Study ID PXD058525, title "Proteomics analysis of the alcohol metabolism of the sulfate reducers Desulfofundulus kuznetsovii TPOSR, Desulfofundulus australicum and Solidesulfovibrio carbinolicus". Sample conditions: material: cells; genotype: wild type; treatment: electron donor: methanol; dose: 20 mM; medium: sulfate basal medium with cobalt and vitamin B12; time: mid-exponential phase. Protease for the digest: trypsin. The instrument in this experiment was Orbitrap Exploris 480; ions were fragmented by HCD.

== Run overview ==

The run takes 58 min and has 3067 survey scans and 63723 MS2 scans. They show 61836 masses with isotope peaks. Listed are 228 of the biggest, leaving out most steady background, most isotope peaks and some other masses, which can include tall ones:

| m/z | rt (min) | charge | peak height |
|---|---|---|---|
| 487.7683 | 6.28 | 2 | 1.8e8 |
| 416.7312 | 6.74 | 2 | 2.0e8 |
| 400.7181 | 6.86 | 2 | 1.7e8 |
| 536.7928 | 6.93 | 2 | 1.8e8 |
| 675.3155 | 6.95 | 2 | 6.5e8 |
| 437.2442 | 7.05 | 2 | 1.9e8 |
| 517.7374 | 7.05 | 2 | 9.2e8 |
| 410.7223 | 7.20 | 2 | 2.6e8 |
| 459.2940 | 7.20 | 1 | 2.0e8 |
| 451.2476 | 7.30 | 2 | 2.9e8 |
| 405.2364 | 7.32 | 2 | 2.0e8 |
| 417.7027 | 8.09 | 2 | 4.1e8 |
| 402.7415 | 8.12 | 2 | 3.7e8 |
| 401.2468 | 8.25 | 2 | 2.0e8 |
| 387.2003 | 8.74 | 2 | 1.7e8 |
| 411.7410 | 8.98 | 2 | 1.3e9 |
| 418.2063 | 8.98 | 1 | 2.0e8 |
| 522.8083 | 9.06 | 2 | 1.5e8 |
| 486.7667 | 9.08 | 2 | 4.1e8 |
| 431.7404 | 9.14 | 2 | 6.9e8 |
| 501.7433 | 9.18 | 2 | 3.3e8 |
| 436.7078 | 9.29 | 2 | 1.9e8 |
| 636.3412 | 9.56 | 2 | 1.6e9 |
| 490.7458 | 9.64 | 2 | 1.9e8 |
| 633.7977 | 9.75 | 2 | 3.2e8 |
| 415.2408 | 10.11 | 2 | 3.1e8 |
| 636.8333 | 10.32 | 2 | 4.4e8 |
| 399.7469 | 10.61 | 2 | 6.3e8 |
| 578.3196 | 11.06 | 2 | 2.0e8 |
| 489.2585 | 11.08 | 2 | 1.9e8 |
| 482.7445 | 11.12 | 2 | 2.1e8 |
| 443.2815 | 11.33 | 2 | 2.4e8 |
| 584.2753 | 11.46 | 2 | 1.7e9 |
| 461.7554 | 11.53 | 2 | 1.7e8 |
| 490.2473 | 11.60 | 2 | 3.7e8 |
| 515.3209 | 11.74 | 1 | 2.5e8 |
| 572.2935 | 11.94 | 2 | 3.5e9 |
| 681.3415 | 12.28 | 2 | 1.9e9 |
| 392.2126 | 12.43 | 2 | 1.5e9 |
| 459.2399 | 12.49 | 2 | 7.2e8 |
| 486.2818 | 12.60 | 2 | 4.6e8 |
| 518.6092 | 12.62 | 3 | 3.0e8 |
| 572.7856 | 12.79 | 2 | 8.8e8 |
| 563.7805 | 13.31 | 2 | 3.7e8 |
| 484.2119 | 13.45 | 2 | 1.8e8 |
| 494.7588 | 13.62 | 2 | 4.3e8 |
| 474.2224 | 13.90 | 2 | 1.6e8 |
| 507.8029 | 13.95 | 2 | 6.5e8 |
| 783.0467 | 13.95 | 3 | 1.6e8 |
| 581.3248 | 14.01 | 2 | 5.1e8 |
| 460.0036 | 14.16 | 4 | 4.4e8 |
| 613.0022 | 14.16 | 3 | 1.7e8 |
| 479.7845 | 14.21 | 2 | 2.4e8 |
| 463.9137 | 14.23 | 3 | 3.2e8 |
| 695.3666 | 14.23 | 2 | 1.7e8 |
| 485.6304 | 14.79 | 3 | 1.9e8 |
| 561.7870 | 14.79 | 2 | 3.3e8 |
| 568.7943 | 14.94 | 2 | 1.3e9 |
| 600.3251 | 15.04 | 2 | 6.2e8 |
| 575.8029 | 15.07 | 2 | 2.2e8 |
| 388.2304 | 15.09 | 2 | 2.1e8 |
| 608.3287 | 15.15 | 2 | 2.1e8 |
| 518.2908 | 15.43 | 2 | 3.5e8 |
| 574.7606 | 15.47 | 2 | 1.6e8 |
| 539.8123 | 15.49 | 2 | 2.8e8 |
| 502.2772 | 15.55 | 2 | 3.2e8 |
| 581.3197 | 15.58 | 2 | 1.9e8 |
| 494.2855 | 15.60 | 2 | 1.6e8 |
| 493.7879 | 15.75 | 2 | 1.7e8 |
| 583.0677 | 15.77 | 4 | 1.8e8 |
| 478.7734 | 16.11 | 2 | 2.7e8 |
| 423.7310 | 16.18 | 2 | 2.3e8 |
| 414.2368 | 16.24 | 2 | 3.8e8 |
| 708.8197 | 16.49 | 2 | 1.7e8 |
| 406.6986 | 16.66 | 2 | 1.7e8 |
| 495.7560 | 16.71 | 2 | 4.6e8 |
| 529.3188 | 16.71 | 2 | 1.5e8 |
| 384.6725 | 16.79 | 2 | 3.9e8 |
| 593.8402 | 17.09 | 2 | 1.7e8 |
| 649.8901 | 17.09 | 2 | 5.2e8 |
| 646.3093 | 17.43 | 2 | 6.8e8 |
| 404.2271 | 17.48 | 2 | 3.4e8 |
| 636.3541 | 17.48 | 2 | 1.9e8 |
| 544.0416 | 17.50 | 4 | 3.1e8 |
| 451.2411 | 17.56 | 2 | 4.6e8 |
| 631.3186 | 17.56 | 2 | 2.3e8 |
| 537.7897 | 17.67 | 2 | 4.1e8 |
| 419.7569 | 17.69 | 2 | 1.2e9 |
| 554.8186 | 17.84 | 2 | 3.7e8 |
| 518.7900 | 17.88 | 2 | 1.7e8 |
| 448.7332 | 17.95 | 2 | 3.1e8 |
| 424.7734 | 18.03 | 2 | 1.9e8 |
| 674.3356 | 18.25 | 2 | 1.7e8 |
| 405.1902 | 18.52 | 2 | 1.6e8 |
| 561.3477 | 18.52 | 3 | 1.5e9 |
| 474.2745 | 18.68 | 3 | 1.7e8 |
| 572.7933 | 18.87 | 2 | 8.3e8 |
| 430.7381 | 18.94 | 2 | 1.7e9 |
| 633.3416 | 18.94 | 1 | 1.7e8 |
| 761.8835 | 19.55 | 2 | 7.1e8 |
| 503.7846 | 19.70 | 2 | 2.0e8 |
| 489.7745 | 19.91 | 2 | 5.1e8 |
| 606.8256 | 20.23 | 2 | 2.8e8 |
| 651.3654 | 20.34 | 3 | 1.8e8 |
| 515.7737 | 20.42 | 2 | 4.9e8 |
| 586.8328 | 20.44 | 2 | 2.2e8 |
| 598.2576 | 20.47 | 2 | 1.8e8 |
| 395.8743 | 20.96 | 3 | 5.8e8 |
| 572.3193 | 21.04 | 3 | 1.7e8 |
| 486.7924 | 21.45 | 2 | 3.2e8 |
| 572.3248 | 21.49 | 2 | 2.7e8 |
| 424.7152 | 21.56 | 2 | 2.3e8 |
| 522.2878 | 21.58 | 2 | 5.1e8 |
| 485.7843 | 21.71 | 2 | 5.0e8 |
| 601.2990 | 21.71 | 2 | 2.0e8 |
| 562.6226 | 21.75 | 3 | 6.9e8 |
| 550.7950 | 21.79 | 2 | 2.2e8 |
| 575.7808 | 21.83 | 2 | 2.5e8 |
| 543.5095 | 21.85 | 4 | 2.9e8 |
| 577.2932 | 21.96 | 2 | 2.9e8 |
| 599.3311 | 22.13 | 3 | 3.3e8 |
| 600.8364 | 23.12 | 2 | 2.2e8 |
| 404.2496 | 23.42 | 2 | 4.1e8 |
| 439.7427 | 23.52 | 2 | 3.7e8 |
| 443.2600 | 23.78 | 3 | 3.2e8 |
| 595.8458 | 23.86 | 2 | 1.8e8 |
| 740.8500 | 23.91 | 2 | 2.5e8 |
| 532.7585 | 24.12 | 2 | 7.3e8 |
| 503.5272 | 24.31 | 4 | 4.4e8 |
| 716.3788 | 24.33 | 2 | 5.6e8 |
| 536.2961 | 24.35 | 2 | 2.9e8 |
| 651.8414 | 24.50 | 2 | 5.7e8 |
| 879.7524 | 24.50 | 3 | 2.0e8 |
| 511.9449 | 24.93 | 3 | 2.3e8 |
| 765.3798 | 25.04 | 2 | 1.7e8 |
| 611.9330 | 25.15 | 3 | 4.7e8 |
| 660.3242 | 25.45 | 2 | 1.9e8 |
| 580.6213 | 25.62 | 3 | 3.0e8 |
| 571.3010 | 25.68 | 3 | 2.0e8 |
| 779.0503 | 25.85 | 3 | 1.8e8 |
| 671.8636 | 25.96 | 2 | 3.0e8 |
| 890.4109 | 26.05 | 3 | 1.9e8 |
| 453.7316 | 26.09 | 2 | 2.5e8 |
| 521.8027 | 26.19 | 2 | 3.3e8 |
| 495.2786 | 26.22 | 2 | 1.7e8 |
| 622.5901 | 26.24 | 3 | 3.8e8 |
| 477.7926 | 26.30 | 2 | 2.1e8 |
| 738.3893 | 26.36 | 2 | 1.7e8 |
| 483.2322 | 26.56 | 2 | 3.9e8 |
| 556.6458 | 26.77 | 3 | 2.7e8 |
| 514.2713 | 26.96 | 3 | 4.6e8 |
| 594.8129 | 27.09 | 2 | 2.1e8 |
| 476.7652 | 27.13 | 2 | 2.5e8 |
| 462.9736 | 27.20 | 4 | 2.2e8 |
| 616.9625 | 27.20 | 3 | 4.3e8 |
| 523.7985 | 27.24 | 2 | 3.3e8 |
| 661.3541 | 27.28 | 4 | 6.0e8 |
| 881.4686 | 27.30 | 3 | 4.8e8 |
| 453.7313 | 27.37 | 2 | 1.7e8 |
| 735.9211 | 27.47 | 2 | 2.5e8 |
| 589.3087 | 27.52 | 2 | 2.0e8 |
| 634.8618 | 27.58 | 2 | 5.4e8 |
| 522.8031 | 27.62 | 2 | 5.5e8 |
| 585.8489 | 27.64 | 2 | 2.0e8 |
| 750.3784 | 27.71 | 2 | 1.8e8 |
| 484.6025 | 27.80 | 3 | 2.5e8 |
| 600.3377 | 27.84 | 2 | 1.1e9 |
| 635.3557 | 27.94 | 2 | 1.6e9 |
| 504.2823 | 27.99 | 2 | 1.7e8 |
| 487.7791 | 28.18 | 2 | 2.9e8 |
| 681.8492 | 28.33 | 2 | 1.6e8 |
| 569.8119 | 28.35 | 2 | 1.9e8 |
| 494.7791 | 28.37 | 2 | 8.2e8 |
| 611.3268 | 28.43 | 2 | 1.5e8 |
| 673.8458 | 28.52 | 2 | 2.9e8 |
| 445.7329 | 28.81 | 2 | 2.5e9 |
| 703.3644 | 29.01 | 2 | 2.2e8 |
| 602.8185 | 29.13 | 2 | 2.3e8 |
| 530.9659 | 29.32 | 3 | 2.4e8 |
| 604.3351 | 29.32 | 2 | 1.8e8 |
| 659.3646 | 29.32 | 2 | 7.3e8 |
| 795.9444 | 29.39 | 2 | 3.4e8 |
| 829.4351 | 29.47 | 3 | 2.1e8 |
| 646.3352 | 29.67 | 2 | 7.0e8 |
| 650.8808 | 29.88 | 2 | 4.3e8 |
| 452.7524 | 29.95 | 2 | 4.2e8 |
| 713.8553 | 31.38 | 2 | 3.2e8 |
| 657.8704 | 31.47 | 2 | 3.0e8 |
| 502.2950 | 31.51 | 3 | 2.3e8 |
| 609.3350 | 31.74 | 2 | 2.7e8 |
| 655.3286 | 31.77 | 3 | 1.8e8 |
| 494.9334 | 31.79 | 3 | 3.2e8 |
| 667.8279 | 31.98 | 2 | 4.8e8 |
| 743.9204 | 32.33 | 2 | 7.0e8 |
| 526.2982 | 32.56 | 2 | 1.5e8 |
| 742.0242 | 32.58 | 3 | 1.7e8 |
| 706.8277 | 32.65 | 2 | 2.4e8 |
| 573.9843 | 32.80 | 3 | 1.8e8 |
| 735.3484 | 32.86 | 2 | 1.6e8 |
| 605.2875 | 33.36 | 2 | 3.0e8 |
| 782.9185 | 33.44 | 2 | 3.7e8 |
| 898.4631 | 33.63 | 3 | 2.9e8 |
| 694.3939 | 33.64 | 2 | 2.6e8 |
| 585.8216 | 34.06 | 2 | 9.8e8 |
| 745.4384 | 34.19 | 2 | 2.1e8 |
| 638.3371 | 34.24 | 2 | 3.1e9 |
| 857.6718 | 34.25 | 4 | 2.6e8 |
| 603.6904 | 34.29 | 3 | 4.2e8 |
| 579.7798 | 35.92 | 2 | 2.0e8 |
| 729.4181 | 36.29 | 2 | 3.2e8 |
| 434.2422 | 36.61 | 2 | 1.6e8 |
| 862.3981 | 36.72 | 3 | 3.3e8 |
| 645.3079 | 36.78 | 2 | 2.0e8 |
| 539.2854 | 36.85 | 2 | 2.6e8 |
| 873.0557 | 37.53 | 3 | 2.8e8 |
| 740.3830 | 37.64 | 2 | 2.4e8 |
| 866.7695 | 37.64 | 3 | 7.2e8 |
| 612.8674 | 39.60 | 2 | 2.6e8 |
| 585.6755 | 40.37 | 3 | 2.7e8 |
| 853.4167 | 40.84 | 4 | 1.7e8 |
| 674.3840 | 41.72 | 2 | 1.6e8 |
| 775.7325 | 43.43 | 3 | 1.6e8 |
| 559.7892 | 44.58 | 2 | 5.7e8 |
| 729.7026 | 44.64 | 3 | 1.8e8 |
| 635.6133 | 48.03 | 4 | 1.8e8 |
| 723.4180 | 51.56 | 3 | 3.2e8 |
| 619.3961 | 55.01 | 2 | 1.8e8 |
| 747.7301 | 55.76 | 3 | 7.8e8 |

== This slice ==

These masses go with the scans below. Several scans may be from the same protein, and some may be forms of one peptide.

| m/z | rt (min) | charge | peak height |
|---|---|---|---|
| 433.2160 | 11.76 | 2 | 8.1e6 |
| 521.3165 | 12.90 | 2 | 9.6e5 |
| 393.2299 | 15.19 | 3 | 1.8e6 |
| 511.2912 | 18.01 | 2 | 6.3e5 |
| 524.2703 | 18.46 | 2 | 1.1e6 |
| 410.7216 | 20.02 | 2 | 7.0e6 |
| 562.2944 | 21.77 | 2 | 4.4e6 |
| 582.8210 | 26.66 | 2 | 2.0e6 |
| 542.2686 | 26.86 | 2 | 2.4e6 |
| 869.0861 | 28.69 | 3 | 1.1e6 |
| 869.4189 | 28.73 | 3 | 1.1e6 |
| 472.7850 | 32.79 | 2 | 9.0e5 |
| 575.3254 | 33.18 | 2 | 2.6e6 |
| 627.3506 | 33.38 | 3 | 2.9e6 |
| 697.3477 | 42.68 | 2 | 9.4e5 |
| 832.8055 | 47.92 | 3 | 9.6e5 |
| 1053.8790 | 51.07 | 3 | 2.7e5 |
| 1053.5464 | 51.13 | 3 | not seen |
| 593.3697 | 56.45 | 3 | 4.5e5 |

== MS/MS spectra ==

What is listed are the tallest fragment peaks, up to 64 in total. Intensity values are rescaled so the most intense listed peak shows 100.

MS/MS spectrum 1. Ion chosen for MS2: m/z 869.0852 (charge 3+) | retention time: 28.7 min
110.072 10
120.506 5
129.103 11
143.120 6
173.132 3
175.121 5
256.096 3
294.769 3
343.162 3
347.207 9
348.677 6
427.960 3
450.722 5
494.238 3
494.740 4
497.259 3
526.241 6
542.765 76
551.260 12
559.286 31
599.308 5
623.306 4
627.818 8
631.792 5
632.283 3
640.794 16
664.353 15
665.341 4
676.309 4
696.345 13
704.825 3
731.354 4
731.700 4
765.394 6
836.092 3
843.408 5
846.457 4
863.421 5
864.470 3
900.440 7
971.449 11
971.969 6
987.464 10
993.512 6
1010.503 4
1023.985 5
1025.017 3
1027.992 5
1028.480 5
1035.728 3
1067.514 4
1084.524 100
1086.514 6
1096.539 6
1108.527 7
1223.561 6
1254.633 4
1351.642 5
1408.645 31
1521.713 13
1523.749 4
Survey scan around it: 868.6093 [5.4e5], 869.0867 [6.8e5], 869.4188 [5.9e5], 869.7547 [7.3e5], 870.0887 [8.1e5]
What it could be:
- DGGLAHITVEDDGAGLPSGFHPDATR - 99%
From: histidine kinase (C3Y92_11845, A0A4P6HMM2, Solidesulfovibrio carbinolicus)
Marked peaks: 1084.524 y10, 542.765 y10^2, 1408.645 b15, 559.286 y5, 640.794 b13^2, 664.353 b7, 696.345 y6, 1521.713 b16, 551.260 b6, 971.449 y19^2, 987.464 y9, 110.072 immonium H, 347.207 y3, 627.818 y12^2, 1108.527 b11, 900.440 y8, 993.512 b10, 1096.539 y21^2, 765.394 b8, 526.241 PSGFH internal, 348.677 y6^2, 1223.561 b12, 843.408 y7, 1023.985 b21^2, 450.722 y8^2, 631.792 b13-H2O^2, 175.121 y1, 599.308 y11^2, 1027.992 y20^2, 863.421 precursor-NH3^3, 846.457 b9-H2O, 1254.633 y12, 676.309 b14^2, 494.740 y9^2 iso1, 497.259 b10^2, 704.825 b15^2, 864.470 b9, 494.238 y9^2, 343.162 b4

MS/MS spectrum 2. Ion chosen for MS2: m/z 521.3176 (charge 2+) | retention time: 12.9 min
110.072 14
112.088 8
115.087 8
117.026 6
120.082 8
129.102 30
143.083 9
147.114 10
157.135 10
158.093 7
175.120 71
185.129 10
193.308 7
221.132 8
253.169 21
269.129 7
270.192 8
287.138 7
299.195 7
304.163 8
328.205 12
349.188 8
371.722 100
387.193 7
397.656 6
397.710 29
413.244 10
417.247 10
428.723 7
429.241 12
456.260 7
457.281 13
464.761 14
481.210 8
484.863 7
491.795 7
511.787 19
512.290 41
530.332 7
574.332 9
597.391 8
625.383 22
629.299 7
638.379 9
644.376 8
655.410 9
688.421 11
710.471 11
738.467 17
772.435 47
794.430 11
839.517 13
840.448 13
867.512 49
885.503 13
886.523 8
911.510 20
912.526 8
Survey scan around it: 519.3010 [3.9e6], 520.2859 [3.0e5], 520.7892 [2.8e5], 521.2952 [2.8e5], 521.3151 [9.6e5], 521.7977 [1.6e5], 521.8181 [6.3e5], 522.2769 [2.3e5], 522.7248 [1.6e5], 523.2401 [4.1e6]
What it could be:
- IRQNIIER - 99%
From: histidine kinase (C3Y92_11845, A0A4P6HMM2, Solidesulfovibrio carbinolicus)
Marked peaks: 175.120 y1, 867.512 b7, 772.435 y6, 512.290 b4, 625.383 b5, 253.169 b2-NH3, 911.510 y7-NH3, 738.467 b6, 839.517 a7, 710.471 a6, 417.247 y3, 270.192 b2, 304.163 y2, 112.088 immonium R-NH3, 644.376 y5, 456.260 y7-NH3^2, 158.093 y1-NH3, 530.332 y4, 287.138 y2-NH3

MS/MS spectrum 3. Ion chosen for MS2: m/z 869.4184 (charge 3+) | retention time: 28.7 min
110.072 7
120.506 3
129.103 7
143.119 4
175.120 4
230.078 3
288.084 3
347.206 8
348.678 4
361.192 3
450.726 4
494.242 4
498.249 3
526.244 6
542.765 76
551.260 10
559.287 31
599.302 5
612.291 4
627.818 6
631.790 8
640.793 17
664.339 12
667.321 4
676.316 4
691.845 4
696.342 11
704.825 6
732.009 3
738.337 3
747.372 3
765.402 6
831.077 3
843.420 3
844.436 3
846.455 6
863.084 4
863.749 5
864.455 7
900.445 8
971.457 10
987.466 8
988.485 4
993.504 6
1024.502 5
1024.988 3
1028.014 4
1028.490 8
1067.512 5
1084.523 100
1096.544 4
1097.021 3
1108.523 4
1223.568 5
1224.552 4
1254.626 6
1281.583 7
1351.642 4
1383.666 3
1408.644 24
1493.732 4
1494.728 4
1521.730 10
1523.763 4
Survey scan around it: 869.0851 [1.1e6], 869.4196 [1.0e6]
What it could be:
- DGGLAHITVEDDGAGLPSGFHPDATR isolated at M+1 - 99%
From: histidine kinase (C3Y92_11845, A0A4P6HMM2, Solidesulfovibrio carbinolicus)
Marked peaks: 1084.523 y10, 542.765 y10^2, 559.287 y5, 1408.644 b15, 640.793 b13^2, 664.339 b7, 696.342 y6, 551.260 b6, 1521.730 b16, 971.457 y19^2, 347.206 y3, 987.466 y9, 631.790 b13-H2O^2, 900.445 y8, 110.072 immonium H, 864.455 b9, 993.504 b10, 765.402 b8, 846.455 b9-H2O, 627.818 y12^2, 704.825 b15^2, 526.244 PSGFH internal, 1254.626 y12, 1067.512 y10-NH3, 599.302 y11^2, 1223.568 b12, 1096.544 y21^2, 1351.642 b14, 1028.014 y20^2, 450.726 y8^2, 175.120 y1, 494.242 y9^2, 863.084 precursor-H2O^3, 348.678 y6^2, 1108.523 b11, 1494.728 a16 iso1, 1493.732 a16, 676.316 b14^2, 612.291 b12^2, 667.321 b14-H2O^2, 691.845 y14^2, 843.420 y7, 230.078 b3, 288.084 DDG internal, 747.372 b8-H2O

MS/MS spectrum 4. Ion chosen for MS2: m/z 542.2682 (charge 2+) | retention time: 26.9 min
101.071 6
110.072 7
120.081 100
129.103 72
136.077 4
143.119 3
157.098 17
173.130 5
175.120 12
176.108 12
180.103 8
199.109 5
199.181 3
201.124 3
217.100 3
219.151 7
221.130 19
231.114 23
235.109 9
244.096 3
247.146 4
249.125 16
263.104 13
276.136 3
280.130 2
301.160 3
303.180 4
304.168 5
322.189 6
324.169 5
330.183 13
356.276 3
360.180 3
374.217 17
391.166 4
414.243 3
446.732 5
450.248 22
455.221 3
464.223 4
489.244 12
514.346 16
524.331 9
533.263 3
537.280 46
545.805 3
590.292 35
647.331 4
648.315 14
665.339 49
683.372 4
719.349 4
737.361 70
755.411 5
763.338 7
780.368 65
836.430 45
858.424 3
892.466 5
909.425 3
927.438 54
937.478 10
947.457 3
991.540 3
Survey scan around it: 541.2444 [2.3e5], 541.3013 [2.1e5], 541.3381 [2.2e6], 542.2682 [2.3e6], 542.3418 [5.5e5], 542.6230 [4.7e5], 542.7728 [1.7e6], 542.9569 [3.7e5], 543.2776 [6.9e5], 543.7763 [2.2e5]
What it could be:
- GVFDQSGAFR - 99%
From: histidine kinase (C3Y92_11845, A0A4P6HMM2, Solidesulfovibrio carbinolicus)
Marked peaks: 120.081 immonium F, 129.103 a2, 780.368 y7, 927.438 y8, 665.339 y6, 537.280 y5, 450.248 y4, 157.098 b2, 648.315 y6-NH3, 263.104 FD internal, 175.120 y1, 235.109 FD-CO internal, 763.338 y7-NH3, 219.151 VF-CO internal, 322.189 y2, 101.071 immonium Q, 324.169 y6-H2O^2, 304.168 b3, 647.331 y6-H2O, 391.166 FDQ internal, 247.146 VF internal, 464.223 y8^2, 276.136 GAF internal, 533.263 precursor-H2O^2, 244.096 DQ internal, 455.221 y8-H2O^2
Probable co-eluting peptide: FTVFTDAAGR (2+, m/z 542.78): 249.125 b2, 303.180 y3, 374.217 y4, 489.244 y5, 590.292 y6, 737.361 y7, 836.430 y8, 937.478 y9

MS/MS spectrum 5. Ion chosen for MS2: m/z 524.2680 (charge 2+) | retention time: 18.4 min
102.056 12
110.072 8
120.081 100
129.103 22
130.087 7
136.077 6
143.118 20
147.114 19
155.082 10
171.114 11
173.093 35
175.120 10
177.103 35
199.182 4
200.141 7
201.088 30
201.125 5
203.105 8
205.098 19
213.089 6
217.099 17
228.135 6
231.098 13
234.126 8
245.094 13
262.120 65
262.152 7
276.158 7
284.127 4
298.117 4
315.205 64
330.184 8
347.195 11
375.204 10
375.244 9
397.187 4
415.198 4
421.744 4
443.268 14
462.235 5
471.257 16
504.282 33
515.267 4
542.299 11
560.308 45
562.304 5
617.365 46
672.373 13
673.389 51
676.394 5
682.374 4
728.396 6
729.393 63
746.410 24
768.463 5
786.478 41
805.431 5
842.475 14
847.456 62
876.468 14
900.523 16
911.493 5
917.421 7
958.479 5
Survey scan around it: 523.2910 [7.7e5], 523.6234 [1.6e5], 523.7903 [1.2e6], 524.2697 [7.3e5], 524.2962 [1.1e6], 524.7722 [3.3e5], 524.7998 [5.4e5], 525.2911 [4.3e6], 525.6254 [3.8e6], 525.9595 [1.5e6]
What it could be:
- AETELELSR - 90%
From: histidine kinase (C3Y92_11845, A0A4P6HMM2, Solidesulfovibrio carbinolicus)
Marked peaks: 847.456 y7, 617.365 y5, 173.093 a2, 504.282 y4, 201.088 b2, 746.410 y6, 102.056 immonium E, 175.120 y1, 262.152 y2, 728.396 y6-H2O, 284.127 b3-H2O, 515.267 precursor-H2O^2

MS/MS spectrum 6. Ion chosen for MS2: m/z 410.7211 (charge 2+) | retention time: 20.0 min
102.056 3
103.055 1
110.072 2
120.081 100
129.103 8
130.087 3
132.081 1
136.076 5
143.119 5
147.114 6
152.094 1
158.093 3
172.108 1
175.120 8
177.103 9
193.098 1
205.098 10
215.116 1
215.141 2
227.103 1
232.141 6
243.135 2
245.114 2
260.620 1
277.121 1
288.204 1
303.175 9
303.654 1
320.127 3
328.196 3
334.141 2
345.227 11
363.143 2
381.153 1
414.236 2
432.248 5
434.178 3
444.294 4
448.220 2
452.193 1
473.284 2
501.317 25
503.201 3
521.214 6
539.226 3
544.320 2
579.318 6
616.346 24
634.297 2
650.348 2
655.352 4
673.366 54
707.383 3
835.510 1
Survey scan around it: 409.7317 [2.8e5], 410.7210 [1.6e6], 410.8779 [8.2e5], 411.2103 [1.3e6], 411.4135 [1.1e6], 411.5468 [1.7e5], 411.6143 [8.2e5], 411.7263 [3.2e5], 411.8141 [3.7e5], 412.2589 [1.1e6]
What it could be:
- FGDGVGLR - 99%
From: YeeE/YedE family protein (C3Y92_17400, A0A4V0YR84, Solidesulfovibrio carbinolicus)
Marked peaks: 120.081 immonium F, 673.366 y7, 501.317 y5, 616.346 y6, 345.227 y3, 205.098 b2, 177.103 a2, 175.120 y1, 444.294 y4, 655.352 y7-H2O, 320.127 b3, 158.093 y1-NH3, 328.196 y3-NH3, 288.204 y2

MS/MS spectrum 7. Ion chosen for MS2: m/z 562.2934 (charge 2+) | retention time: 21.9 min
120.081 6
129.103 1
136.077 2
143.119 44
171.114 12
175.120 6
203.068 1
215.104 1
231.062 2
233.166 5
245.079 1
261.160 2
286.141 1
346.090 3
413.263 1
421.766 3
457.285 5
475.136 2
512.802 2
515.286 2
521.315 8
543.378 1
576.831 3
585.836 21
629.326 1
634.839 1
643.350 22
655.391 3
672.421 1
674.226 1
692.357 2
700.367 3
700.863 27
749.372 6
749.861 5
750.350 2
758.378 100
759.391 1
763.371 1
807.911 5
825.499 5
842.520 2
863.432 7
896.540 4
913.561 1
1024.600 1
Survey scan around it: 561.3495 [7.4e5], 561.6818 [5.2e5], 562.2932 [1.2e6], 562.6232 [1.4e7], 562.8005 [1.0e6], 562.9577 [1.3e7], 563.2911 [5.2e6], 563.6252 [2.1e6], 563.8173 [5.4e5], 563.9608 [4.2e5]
What it could be:
- FLYANPEAAK - 90%
From: histidine kinase (C3Y92_11845, A0A4P6HMM2, Solidesulfovibrio carbinolicus)
Marked peaks: 863.432 y8, 120.081 immonium F, 233.166 a2, 700.367 y7, 515.286 y5, 261.160 b2, 136.077 immonium Y, 629.326 y6, 129.103 y1-H2O
Probable co-eluting peptide: AVDDDEQAGIEIVRR (3+, m/z 562.62): 171.114 b2, 175.120 y1, 286.141 b3, 543.378 y4, 672.421 y5, 842.520 y7, 913.561 y8

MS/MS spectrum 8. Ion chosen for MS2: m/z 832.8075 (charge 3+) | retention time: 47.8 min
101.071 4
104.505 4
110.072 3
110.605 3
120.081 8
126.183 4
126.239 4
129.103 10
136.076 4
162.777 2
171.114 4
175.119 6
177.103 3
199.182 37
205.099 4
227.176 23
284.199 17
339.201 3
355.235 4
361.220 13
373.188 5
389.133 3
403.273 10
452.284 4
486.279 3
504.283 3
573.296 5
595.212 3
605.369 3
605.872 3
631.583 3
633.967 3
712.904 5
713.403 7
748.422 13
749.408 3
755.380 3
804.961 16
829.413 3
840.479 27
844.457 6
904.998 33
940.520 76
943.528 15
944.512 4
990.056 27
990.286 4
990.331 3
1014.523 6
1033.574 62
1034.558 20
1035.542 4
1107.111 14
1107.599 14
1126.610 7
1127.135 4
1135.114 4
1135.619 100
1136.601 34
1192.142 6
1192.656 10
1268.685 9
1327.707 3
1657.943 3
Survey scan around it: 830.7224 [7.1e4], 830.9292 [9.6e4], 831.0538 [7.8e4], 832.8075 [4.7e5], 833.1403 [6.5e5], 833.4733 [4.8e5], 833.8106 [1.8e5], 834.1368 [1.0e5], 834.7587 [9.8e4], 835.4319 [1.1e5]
What it could be:
- LLGFSVAEALARPLDVGLTPDSVR - 99%
From: histidine kinase (C3Y92_11845, A0A4P6HMM2, Solidesulfovibrio carbinolicus)
Marked peaks: 1135.619 y22^2, 940.520 y18^2, 1033.574 y20^2, 199.182 a2, 904.998 y17^2, 840.479 y16^2, 990.056 y19^2, 227.176 b2, 284.199 b3, 804.961 y15^2, 943.528 y9, 1107.111 y21^2, 361.220 y3, 748.422 y14^2, 1268.685 y12, 120.081 immonium F, 1126.610 y22-H2O^2, 713.403 y13^2 iso1, 844.457 y8, 1192.142 y23^2, 175.119 y1, 712.904 y13^2, 573.296 y5, 205.099 GF internal, 171.114 LG internal, 177.103 GF-CO internal

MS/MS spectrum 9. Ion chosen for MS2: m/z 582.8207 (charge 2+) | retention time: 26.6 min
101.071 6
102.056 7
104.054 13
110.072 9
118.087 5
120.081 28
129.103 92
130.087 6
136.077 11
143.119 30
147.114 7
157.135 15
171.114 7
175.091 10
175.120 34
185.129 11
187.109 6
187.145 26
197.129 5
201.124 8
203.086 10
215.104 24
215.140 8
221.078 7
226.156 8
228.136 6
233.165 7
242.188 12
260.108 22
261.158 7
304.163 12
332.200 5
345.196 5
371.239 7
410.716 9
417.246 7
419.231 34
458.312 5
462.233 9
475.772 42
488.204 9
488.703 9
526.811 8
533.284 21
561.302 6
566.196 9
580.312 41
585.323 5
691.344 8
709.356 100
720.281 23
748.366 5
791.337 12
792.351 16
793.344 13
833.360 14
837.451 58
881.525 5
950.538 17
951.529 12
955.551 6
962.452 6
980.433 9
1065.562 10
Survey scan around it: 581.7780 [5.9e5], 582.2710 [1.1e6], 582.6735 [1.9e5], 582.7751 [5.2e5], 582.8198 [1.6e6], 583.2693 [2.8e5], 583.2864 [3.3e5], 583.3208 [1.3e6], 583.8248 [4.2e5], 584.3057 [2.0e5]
What it could be:
- VDIKEYLER - 99%
From: histidine kinase (C3Y92_11845, A0A4P6HMM2, Solidesulfovibrio carbinolicus)
Marked peaks: 709.356 y5, 837.451 y6, 475.772 y7^2, 580.312 y4, 175.120 y1, 419.231 y6^2, 215.104 b2, 533.284 y8^2, 950.538 y7, 304.163 y2, 242.188 IK internal, 136.077 immonium Y, 1065.562 y8, 410.716 y6-NH3^2, 691.344 y5-H2O, 417.246 y3, 102.056 immonium E, 187.109 a2, 585.323 b5

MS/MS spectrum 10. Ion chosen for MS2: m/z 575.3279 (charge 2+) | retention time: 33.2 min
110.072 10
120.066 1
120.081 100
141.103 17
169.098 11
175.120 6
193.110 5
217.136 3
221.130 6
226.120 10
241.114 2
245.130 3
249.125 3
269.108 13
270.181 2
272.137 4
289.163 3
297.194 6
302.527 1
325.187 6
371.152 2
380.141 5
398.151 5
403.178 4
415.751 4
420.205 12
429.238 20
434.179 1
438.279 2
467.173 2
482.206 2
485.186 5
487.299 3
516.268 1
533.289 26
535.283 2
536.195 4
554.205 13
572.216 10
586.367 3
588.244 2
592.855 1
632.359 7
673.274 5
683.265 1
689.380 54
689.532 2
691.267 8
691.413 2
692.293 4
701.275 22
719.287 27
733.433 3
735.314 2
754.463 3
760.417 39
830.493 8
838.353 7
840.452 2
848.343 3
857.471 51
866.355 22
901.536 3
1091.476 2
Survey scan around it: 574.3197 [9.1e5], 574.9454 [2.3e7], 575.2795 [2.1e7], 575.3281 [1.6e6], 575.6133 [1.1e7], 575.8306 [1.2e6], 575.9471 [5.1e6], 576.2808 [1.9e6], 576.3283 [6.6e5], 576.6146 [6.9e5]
What it could be:
- TFAPFVAGIAR - 99%
From: DedA family protein (C3Y92_17375, A0A4P6HNS5, Solidesulfovibrio carbinolicus)
Marked peaks: 120.081 immonium F, 830.493 y8, 221.130 a2, 175.120 y1, 415.751 y8^2, 901.536 y9, 249.125 b2, 586.367 y6, 733.433 y7, 487.299 y5
Probable co-eluting peptide: HMESSFFPAGVIMNR (3+, m/z 574.94): 269.108 b2, 289.163 y2, 398.151 b3, 420.205 y3, 485.186 b4, 533.289 y4, 572.216 b5, 632.359 y5, 689.380 y6, 719.287 b6, 760.417 y7, 857.471 y8, 866.355 b7

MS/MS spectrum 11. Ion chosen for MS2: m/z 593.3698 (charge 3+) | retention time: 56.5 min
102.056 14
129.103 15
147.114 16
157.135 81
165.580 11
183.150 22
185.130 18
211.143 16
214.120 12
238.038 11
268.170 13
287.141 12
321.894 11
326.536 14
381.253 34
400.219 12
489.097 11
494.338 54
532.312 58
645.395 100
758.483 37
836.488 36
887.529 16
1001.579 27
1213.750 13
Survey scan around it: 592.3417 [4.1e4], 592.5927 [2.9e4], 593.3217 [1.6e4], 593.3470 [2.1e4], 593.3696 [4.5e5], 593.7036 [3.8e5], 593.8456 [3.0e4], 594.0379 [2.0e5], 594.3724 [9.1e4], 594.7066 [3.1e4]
What it could be:
- AIPIGLIVNELLTNAVK - 90%
From: histidine kinase (C3Y92_11845, A0A4P6HMM2, Solidesulfovibrio carbinolicus)
Marked peaks: 645.395 y6, 157.135 a2, 532.312 y5, 494.338 PIGLI internal, 758.483 y7, 381.253 IPIG internal, 1001.579 y9, 185.130 b2, 887.529 y8, 147.114 y1, 129.103 y1-H2O, 102.056 immonium E, 268.170 PIG internal, 214.120 VN internal

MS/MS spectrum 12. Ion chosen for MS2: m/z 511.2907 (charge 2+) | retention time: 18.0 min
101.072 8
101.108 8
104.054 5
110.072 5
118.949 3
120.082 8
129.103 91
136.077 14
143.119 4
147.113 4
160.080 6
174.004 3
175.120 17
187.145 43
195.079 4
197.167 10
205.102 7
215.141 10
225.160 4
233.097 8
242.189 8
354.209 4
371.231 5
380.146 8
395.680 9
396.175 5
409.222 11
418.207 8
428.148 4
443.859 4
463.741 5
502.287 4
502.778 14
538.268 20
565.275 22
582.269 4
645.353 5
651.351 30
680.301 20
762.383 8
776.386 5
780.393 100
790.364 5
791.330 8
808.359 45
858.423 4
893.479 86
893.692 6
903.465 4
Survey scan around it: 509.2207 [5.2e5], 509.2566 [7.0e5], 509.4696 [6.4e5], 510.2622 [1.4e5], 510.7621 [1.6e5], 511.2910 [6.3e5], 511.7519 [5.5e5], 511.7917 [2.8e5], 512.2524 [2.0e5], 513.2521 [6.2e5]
What it could be:
- KLEIEAYR - 99%
From: histidine kinase (C3Y92_11845, A0A4P6HMM2, Solidesulfovibrio carbinolicus)
Marked peaks: 780.393 y6, 893.479 y7, 651.351 y5, 538.268 y4, 175.120 y1, 502.778 precursor-NH3^2, 136.077 immonium Y, 409.222 y3, 242.189 b2, 101.108 a1, 762.383 y6-H2O, 371.231 b3, 354.209 b3-NH3, 502.287 precursor-H2O^2, 225.160 b2-NH3
Probable co-eluting peptide: TLQDFGGER (2+, m/z 511.75): 215.141 b2, 418.207 y4, 565.275 y5, 680.301 y6, 808.359 y7

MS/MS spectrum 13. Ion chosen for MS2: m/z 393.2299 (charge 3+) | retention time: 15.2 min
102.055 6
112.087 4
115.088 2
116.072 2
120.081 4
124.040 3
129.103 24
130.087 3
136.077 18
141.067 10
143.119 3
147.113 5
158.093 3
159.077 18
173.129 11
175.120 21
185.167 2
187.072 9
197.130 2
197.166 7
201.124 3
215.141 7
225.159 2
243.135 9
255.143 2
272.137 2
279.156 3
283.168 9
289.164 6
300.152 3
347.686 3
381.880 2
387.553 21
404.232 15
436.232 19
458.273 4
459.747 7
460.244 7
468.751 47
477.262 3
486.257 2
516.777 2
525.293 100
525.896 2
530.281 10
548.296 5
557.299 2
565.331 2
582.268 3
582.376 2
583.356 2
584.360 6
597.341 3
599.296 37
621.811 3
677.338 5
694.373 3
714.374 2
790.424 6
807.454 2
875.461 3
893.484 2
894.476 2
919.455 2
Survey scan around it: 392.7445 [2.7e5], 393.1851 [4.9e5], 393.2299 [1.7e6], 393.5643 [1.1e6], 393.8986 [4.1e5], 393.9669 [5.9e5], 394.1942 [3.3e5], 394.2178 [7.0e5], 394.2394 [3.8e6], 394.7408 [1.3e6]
Compared with scan 12, this peptide measures about 156.10 Da heavier. The peaks in common include scan 12's y1. Moved by the same mass: that scan's y3 to 565.331 (y4 here), y4 to 694.373 (y5 here), y5 to 807.454 (y6 here).
What it could be:
- KLEIEAYRR - 99%
From: histidine kinase (C3Y92_11845, A0A4P6HMM2, Solidesulfovibrio carbinolicus)
Marked peaks: 525.293 y8^2, 468.751 y7^2, 387.553 precursor-NH3^3, 175.120 y1, 136.077 immonium Y, 404.232 y6^2, 283.168 y4^2, 243.135 LE internal, 460.244 y7-NH3^2, 459.747 y7-H2O^2, 215.141 LE-CO internal, 102.055 immonium E, 790.424 y6-NH3, 677.338 y5-NH3, 548.296 y4-NH3, 112.087 immonium R-NH3, 347.686 y5^2, 477.262 y3-NH3, 158.093 y1-NH3, 694.373 y5, 225.159 b2-NH3, 565.331 y4, 516.777 y8-NH3^2, 919.455 y7-NH3, 807.454 y6

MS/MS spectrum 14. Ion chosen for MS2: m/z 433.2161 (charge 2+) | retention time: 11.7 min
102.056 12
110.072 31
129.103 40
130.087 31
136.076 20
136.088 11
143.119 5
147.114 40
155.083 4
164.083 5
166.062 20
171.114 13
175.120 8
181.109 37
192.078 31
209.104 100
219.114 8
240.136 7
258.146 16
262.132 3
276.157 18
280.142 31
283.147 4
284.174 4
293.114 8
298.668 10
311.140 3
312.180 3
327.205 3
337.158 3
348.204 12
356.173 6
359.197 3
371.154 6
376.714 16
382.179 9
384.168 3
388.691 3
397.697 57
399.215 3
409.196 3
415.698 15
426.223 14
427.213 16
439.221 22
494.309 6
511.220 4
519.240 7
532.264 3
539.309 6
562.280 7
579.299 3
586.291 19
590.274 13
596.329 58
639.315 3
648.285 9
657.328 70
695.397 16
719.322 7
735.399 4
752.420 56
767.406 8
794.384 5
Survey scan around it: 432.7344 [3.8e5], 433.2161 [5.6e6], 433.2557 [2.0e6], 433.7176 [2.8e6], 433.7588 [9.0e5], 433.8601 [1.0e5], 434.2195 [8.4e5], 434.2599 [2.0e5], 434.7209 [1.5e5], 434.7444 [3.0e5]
What it could be:
- AHAFYEK - 99%
From: DedA family protein (C3Y92_17375, A0A4P6HNS5, Solidesulfovibrio carbinolicus)
Marked peaks: 209.104 b2, 657.328 y5, 397.697 y6^2, 129.103 y1-H2O, 147.114 y1, 181.109 a2, 130.087 y1-NH3, 280.142 b3, 110.072 immonium H, 439.221 y3, 136.076 immonium Y, 586.291 y4, 276.157 y2, 258.146 y2-H2O, 427.213 b4, 590.274 b5, 102.056 immonium E, 382.179 AFY internal, 219.114 AF internal, 293.114 YE internal, 519.240 HAFY internal, 719.322 b6, 562.280 a5, 356.173 HAF internal, 794.384 y6, 283.147 FY-CO internal, 511.220 AFYE internal, 399.215 a4, 639.315 y5-H2O, 409.196 b4-H2O, 388.691 y6-H2O^2, 311.140 FY internal, 262.132 b3-H2O
Probable co-eluting peptide: IGVGINHR (2+, m/z 433.26): 171.114 b2, 175.120 y1, 312.180 y2, 327.205 b4, 426.223 y3, 539.309 y4, 596.329 y5, 695.397 y6, 752.420 y7

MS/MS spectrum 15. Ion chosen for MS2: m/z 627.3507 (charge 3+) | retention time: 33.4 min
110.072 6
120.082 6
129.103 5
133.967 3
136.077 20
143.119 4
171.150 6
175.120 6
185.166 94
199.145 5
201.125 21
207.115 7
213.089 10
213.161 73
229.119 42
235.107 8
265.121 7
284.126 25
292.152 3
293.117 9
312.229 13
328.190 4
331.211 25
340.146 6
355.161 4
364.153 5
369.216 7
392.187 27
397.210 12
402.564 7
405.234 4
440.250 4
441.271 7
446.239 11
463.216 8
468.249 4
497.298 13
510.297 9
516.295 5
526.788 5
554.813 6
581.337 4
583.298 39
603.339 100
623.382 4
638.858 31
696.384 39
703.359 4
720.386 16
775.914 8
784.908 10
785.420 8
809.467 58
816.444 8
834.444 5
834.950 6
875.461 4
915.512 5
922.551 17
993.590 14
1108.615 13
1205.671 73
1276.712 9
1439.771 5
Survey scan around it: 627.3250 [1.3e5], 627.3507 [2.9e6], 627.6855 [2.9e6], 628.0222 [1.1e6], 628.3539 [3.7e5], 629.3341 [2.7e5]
What it could be:
- LVVEYAPDAILIHDGVR - 99%
From: histidine kinase (C3Y92_11845, A0A4P6HMM2, Solidesulfovibrio carbinolicus)
Marked peaks: 603.339 y11^2, 185.166 a2, 1205.671 y11, 213.161 b2, 809.467 y7, 229.119 VE internal, 696.384 y6, 583.298 y5, 638.858 y12^2, 331.211 y3, 284.126 APD internal, 201.125 VE-CO internal, 136.077 immonium Y, 922.551 y8, 720.386 y13^2, 993.590 y9, 1108.615 y10, 497.298 y9^2, 312.229 b3, 397.210 PDAI internal, 446.239 y4, 213.089 PD internal, 784.908 y14^2, 510.297 PDAIL internal, 293.117 EY internal, 1276.712 y12, 235.107 YA internal, 265.121 EY-CO internal, 207.115 YA-CO internal, 441.271 b4, 171.150 VV-CO internal, 175.120 y1, 834.950 y15^2 iso1, 110.072 immonium H, 554.813 y10^2, 1439.771 y13, 834.444 y15^2, 364.153 EYA internal, 199.145 VV internal, 328.190 VVE internal, 875.461 y16-NH3^2, 355.161 APDA internal, 623.382 PDAILI internal, 405.234 y7^2, 292.152 y5^2

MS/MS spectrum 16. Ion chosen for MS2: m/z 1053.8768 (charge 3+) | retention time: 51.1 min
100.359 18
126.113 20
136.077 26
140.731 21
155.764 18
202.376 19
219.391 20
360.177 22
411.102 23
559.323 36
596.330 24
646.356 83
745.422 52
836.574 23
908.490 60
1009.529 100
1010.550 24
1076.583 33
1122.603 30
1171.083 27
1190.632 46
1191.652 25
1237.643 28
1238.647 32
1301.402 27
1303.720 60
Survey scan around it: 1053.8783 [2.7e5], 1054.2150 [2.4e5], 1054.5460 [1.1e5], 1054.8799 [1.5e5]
What it could be:
- LLADNAHDLINIFDENLDLTYVSPSVTR isolated at M+1 - 70%
- LLADNAHDLINIFDEN(+0.98)LDLTYVSPSVTR - 20%
The extra dalton could be deamidation or an isotope peak.
From: histidine kinase (C3Y92_11845, A0A4P6HMM2, Solidesulfovibrio carbinolicus)
Marked peaks, taking the likeliest candidate: 1009.529 y9, 646.356 y6, 908.490 y8, 1303.720 b12, 745.422 y7, 1190.632 b11, 559.323 y5, 1076.583 b10, 1238.647 y11 iso1, 1122.603 y10, 1237.643 y11, 136.077 immonium Y

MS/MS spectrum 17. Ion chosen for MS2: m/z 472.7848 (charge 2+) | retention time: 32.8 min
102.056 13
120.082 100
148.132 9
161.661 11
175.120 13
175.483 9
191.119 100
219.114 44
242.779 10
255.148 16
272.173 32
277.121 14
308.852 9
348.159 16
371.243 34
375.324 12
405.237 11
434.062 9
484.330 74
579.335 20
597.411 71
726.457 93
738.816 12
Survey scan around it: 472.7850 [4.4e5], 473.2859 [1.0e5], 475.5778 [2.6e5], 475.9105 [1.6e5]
What it could be:
- AFELLVPR - 99%
From: Carbonic anhydrase (C3Y92_02360, A0A4P6HIE0, Solidesulfovibrio carbinolicus)
Marked peaks: 191.119 a2, 120.082 immonium F, 726.457 y6, 484.330 y4, 597.411 y5, 219.114 b2, 371.243 y3, 272.173 y2, 255.148 y2-NH3, 348.159 b3, 277.121 FE internal, 102.056 immonium E, 175.120 y1

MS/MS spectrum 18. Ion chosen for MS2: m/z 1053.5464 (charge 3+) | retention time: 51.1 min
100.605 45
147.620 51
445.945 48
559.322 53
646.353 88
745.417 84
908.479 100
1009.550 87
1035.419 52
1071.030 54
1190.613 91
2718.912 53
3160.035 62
What it could be:
- LLADNAHDLINIFDENLDLTYVSPSVTR - 60%
From: histidine kinase (C3Y92_11845, A0A4P6HMM2, Solidesulfovibrio carbinolicus), if the peptide is right
Marked peaks: 908.479 y8, 1190.613 b11, 646.353 y6, 1009.550 y9, 745.417 y7, 559.322 y5

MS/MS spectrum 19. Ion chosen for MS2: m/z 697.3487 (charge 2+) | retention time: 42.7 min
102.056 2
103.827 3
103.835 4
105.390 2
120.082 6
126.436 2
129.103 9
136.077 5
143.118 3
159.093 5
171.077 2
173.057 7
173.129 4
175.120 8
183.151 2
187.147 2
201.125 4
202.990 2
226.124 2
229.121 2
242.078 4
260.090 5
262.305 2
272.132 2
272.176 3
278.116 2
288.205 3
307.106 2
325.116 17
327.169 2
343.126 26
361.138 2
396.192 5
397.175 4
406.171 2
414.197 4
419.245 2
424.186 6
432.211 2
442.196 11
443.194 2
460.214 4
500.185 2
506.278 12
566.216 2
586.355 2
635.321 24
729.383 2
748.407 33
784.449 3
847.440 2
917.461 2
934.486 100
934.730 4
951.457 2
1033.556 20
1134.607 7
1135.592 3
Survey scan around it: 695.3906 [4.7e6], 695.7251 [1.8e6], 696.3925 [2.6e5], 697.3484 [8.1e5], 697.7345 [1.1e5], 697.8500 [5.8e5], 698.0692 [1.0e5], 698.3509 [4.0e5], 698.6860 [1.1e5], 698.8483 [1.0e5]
What it could be:
- DGSTVWLESMIR - 99%
From: histidine kinase (C3Y92_11845, A0A4P6HMM2, Solidesulfovibrio carbinolicus)
Marked peaks: 934.486 y7, 748.407 y6, 343.126 b4-H2O, 635.321 y5, 1033.556 y8, 506.278 y4, 442.196 b5-H2O, 175.120 y1, 173.057 b2, 1134.607 y9, 260.090 b3, 159.093 immonium W, 173.129 TV-CO internal, 242.078 b3-H2O, 201.125 TV internal, 288.205 y2, 102.056 immonium E, 361.138 b4, 917.461 y7-NH3, 419.245 y3

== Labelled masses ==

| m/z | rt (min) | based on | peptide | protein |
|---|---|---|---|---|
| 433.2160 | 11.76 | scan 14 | AHAFYEK | DedA family protein (A0A4P6HNS5) |
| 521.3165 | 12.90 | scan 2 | IRQNIIER | histidine kinase (A0A4P6HMM2) |
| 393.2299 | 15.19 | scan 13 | KLEIEAYRR | histidine kinase (A0A4P6HMM2) |
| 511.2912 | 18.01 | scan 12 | KLEIEAYR | histidine kinase (A0A4P6HMM2) |
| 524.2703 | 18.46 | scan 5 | AETELELSR | histidine kinase (A0A4P6HMM2) |
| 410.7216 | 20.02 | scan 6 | FGDGVGLR | YeeE/YedE family protein (A0A4V0YR84) |
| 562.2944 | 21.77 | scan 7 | FLYANPEAAK | histidine kinase (A0A4P6HMM2) |
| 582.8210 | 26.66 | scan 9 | VDIKEYLER | histidine kinase (A0A4P6HMM2) |
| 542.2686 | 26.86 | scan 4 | GVFDQSGAFR | histidine kinase (A0A4P6HMM2) |
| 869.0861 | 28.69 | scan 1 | DGGLAHITVEDDGAGLPSGFHPDATR | histidine kinase (A0A4P6HMM2) |
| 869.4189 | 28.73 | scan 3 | DGGLAHITVEDDGAGLPSGFHPDATR isolated at M+1 | histidine kinase (A0A4P6HMM2) |
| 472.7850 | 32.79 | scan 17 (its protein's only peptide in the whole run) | AFELLVPR | Carbonic anhydrase (A0A4P6HIE0) (rests on one peptide) |
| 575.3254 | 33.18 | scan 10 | TFAPFVAGIAR | DedA family protein (A0A4P6HNS5) |
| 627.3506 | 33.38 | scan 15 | LVVEYAPDAILIHDGVR | histidine kinase (A0A4P6HMM2) |
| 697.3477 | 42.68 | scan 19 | DGSTVWLESMIR | histidine kinase (A0A4P6HMM2) |
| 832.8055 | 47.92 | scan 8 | LLGFSVAEALARPLDVGLTPDSVR | histidine kinase (A0A4P6HMM2) |
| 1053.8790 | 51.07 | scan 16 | LLADNAHDLINIFDENLDLTYVSPSVTR isolated at M+1 (uncertain) | histidine kinase (A0A4P6HMM2) |
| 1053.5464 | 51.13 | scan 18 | LLADNAHDLINIFDENLDLTYVSPSVTR (uncertain) | histidine kinase (A0A4P6HMM2), if the peptide is right |
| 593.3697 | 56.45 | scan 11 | AIPIGLIVNELLTNAVK | histidine kinase (A0A4P6HMM2) |

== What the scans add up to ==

- Scans 1, 2, 3, 4, 5, 7, 8, 9, 11, 12, 13, 15, 16 and 19: 13 peptides of histidine kinase (C3Y92_11845, A0A4P6HMM2, Solidesulfovibrio carbinolicus). These scans cover residues 97-123, 154-161, 222-273, 294-324, 339-347, 539-547, 578-594 and 612-637 of its 677 residues. Scan 18 may belong here too.
- Scans 10 and 14: 2 peptides of DedA family protein (C3Y92_17375, A0A4P6HNS5, Solidesulfovibrio carbinolicus). These scans cover residues 115-121 and 138-148 of its 217 residues.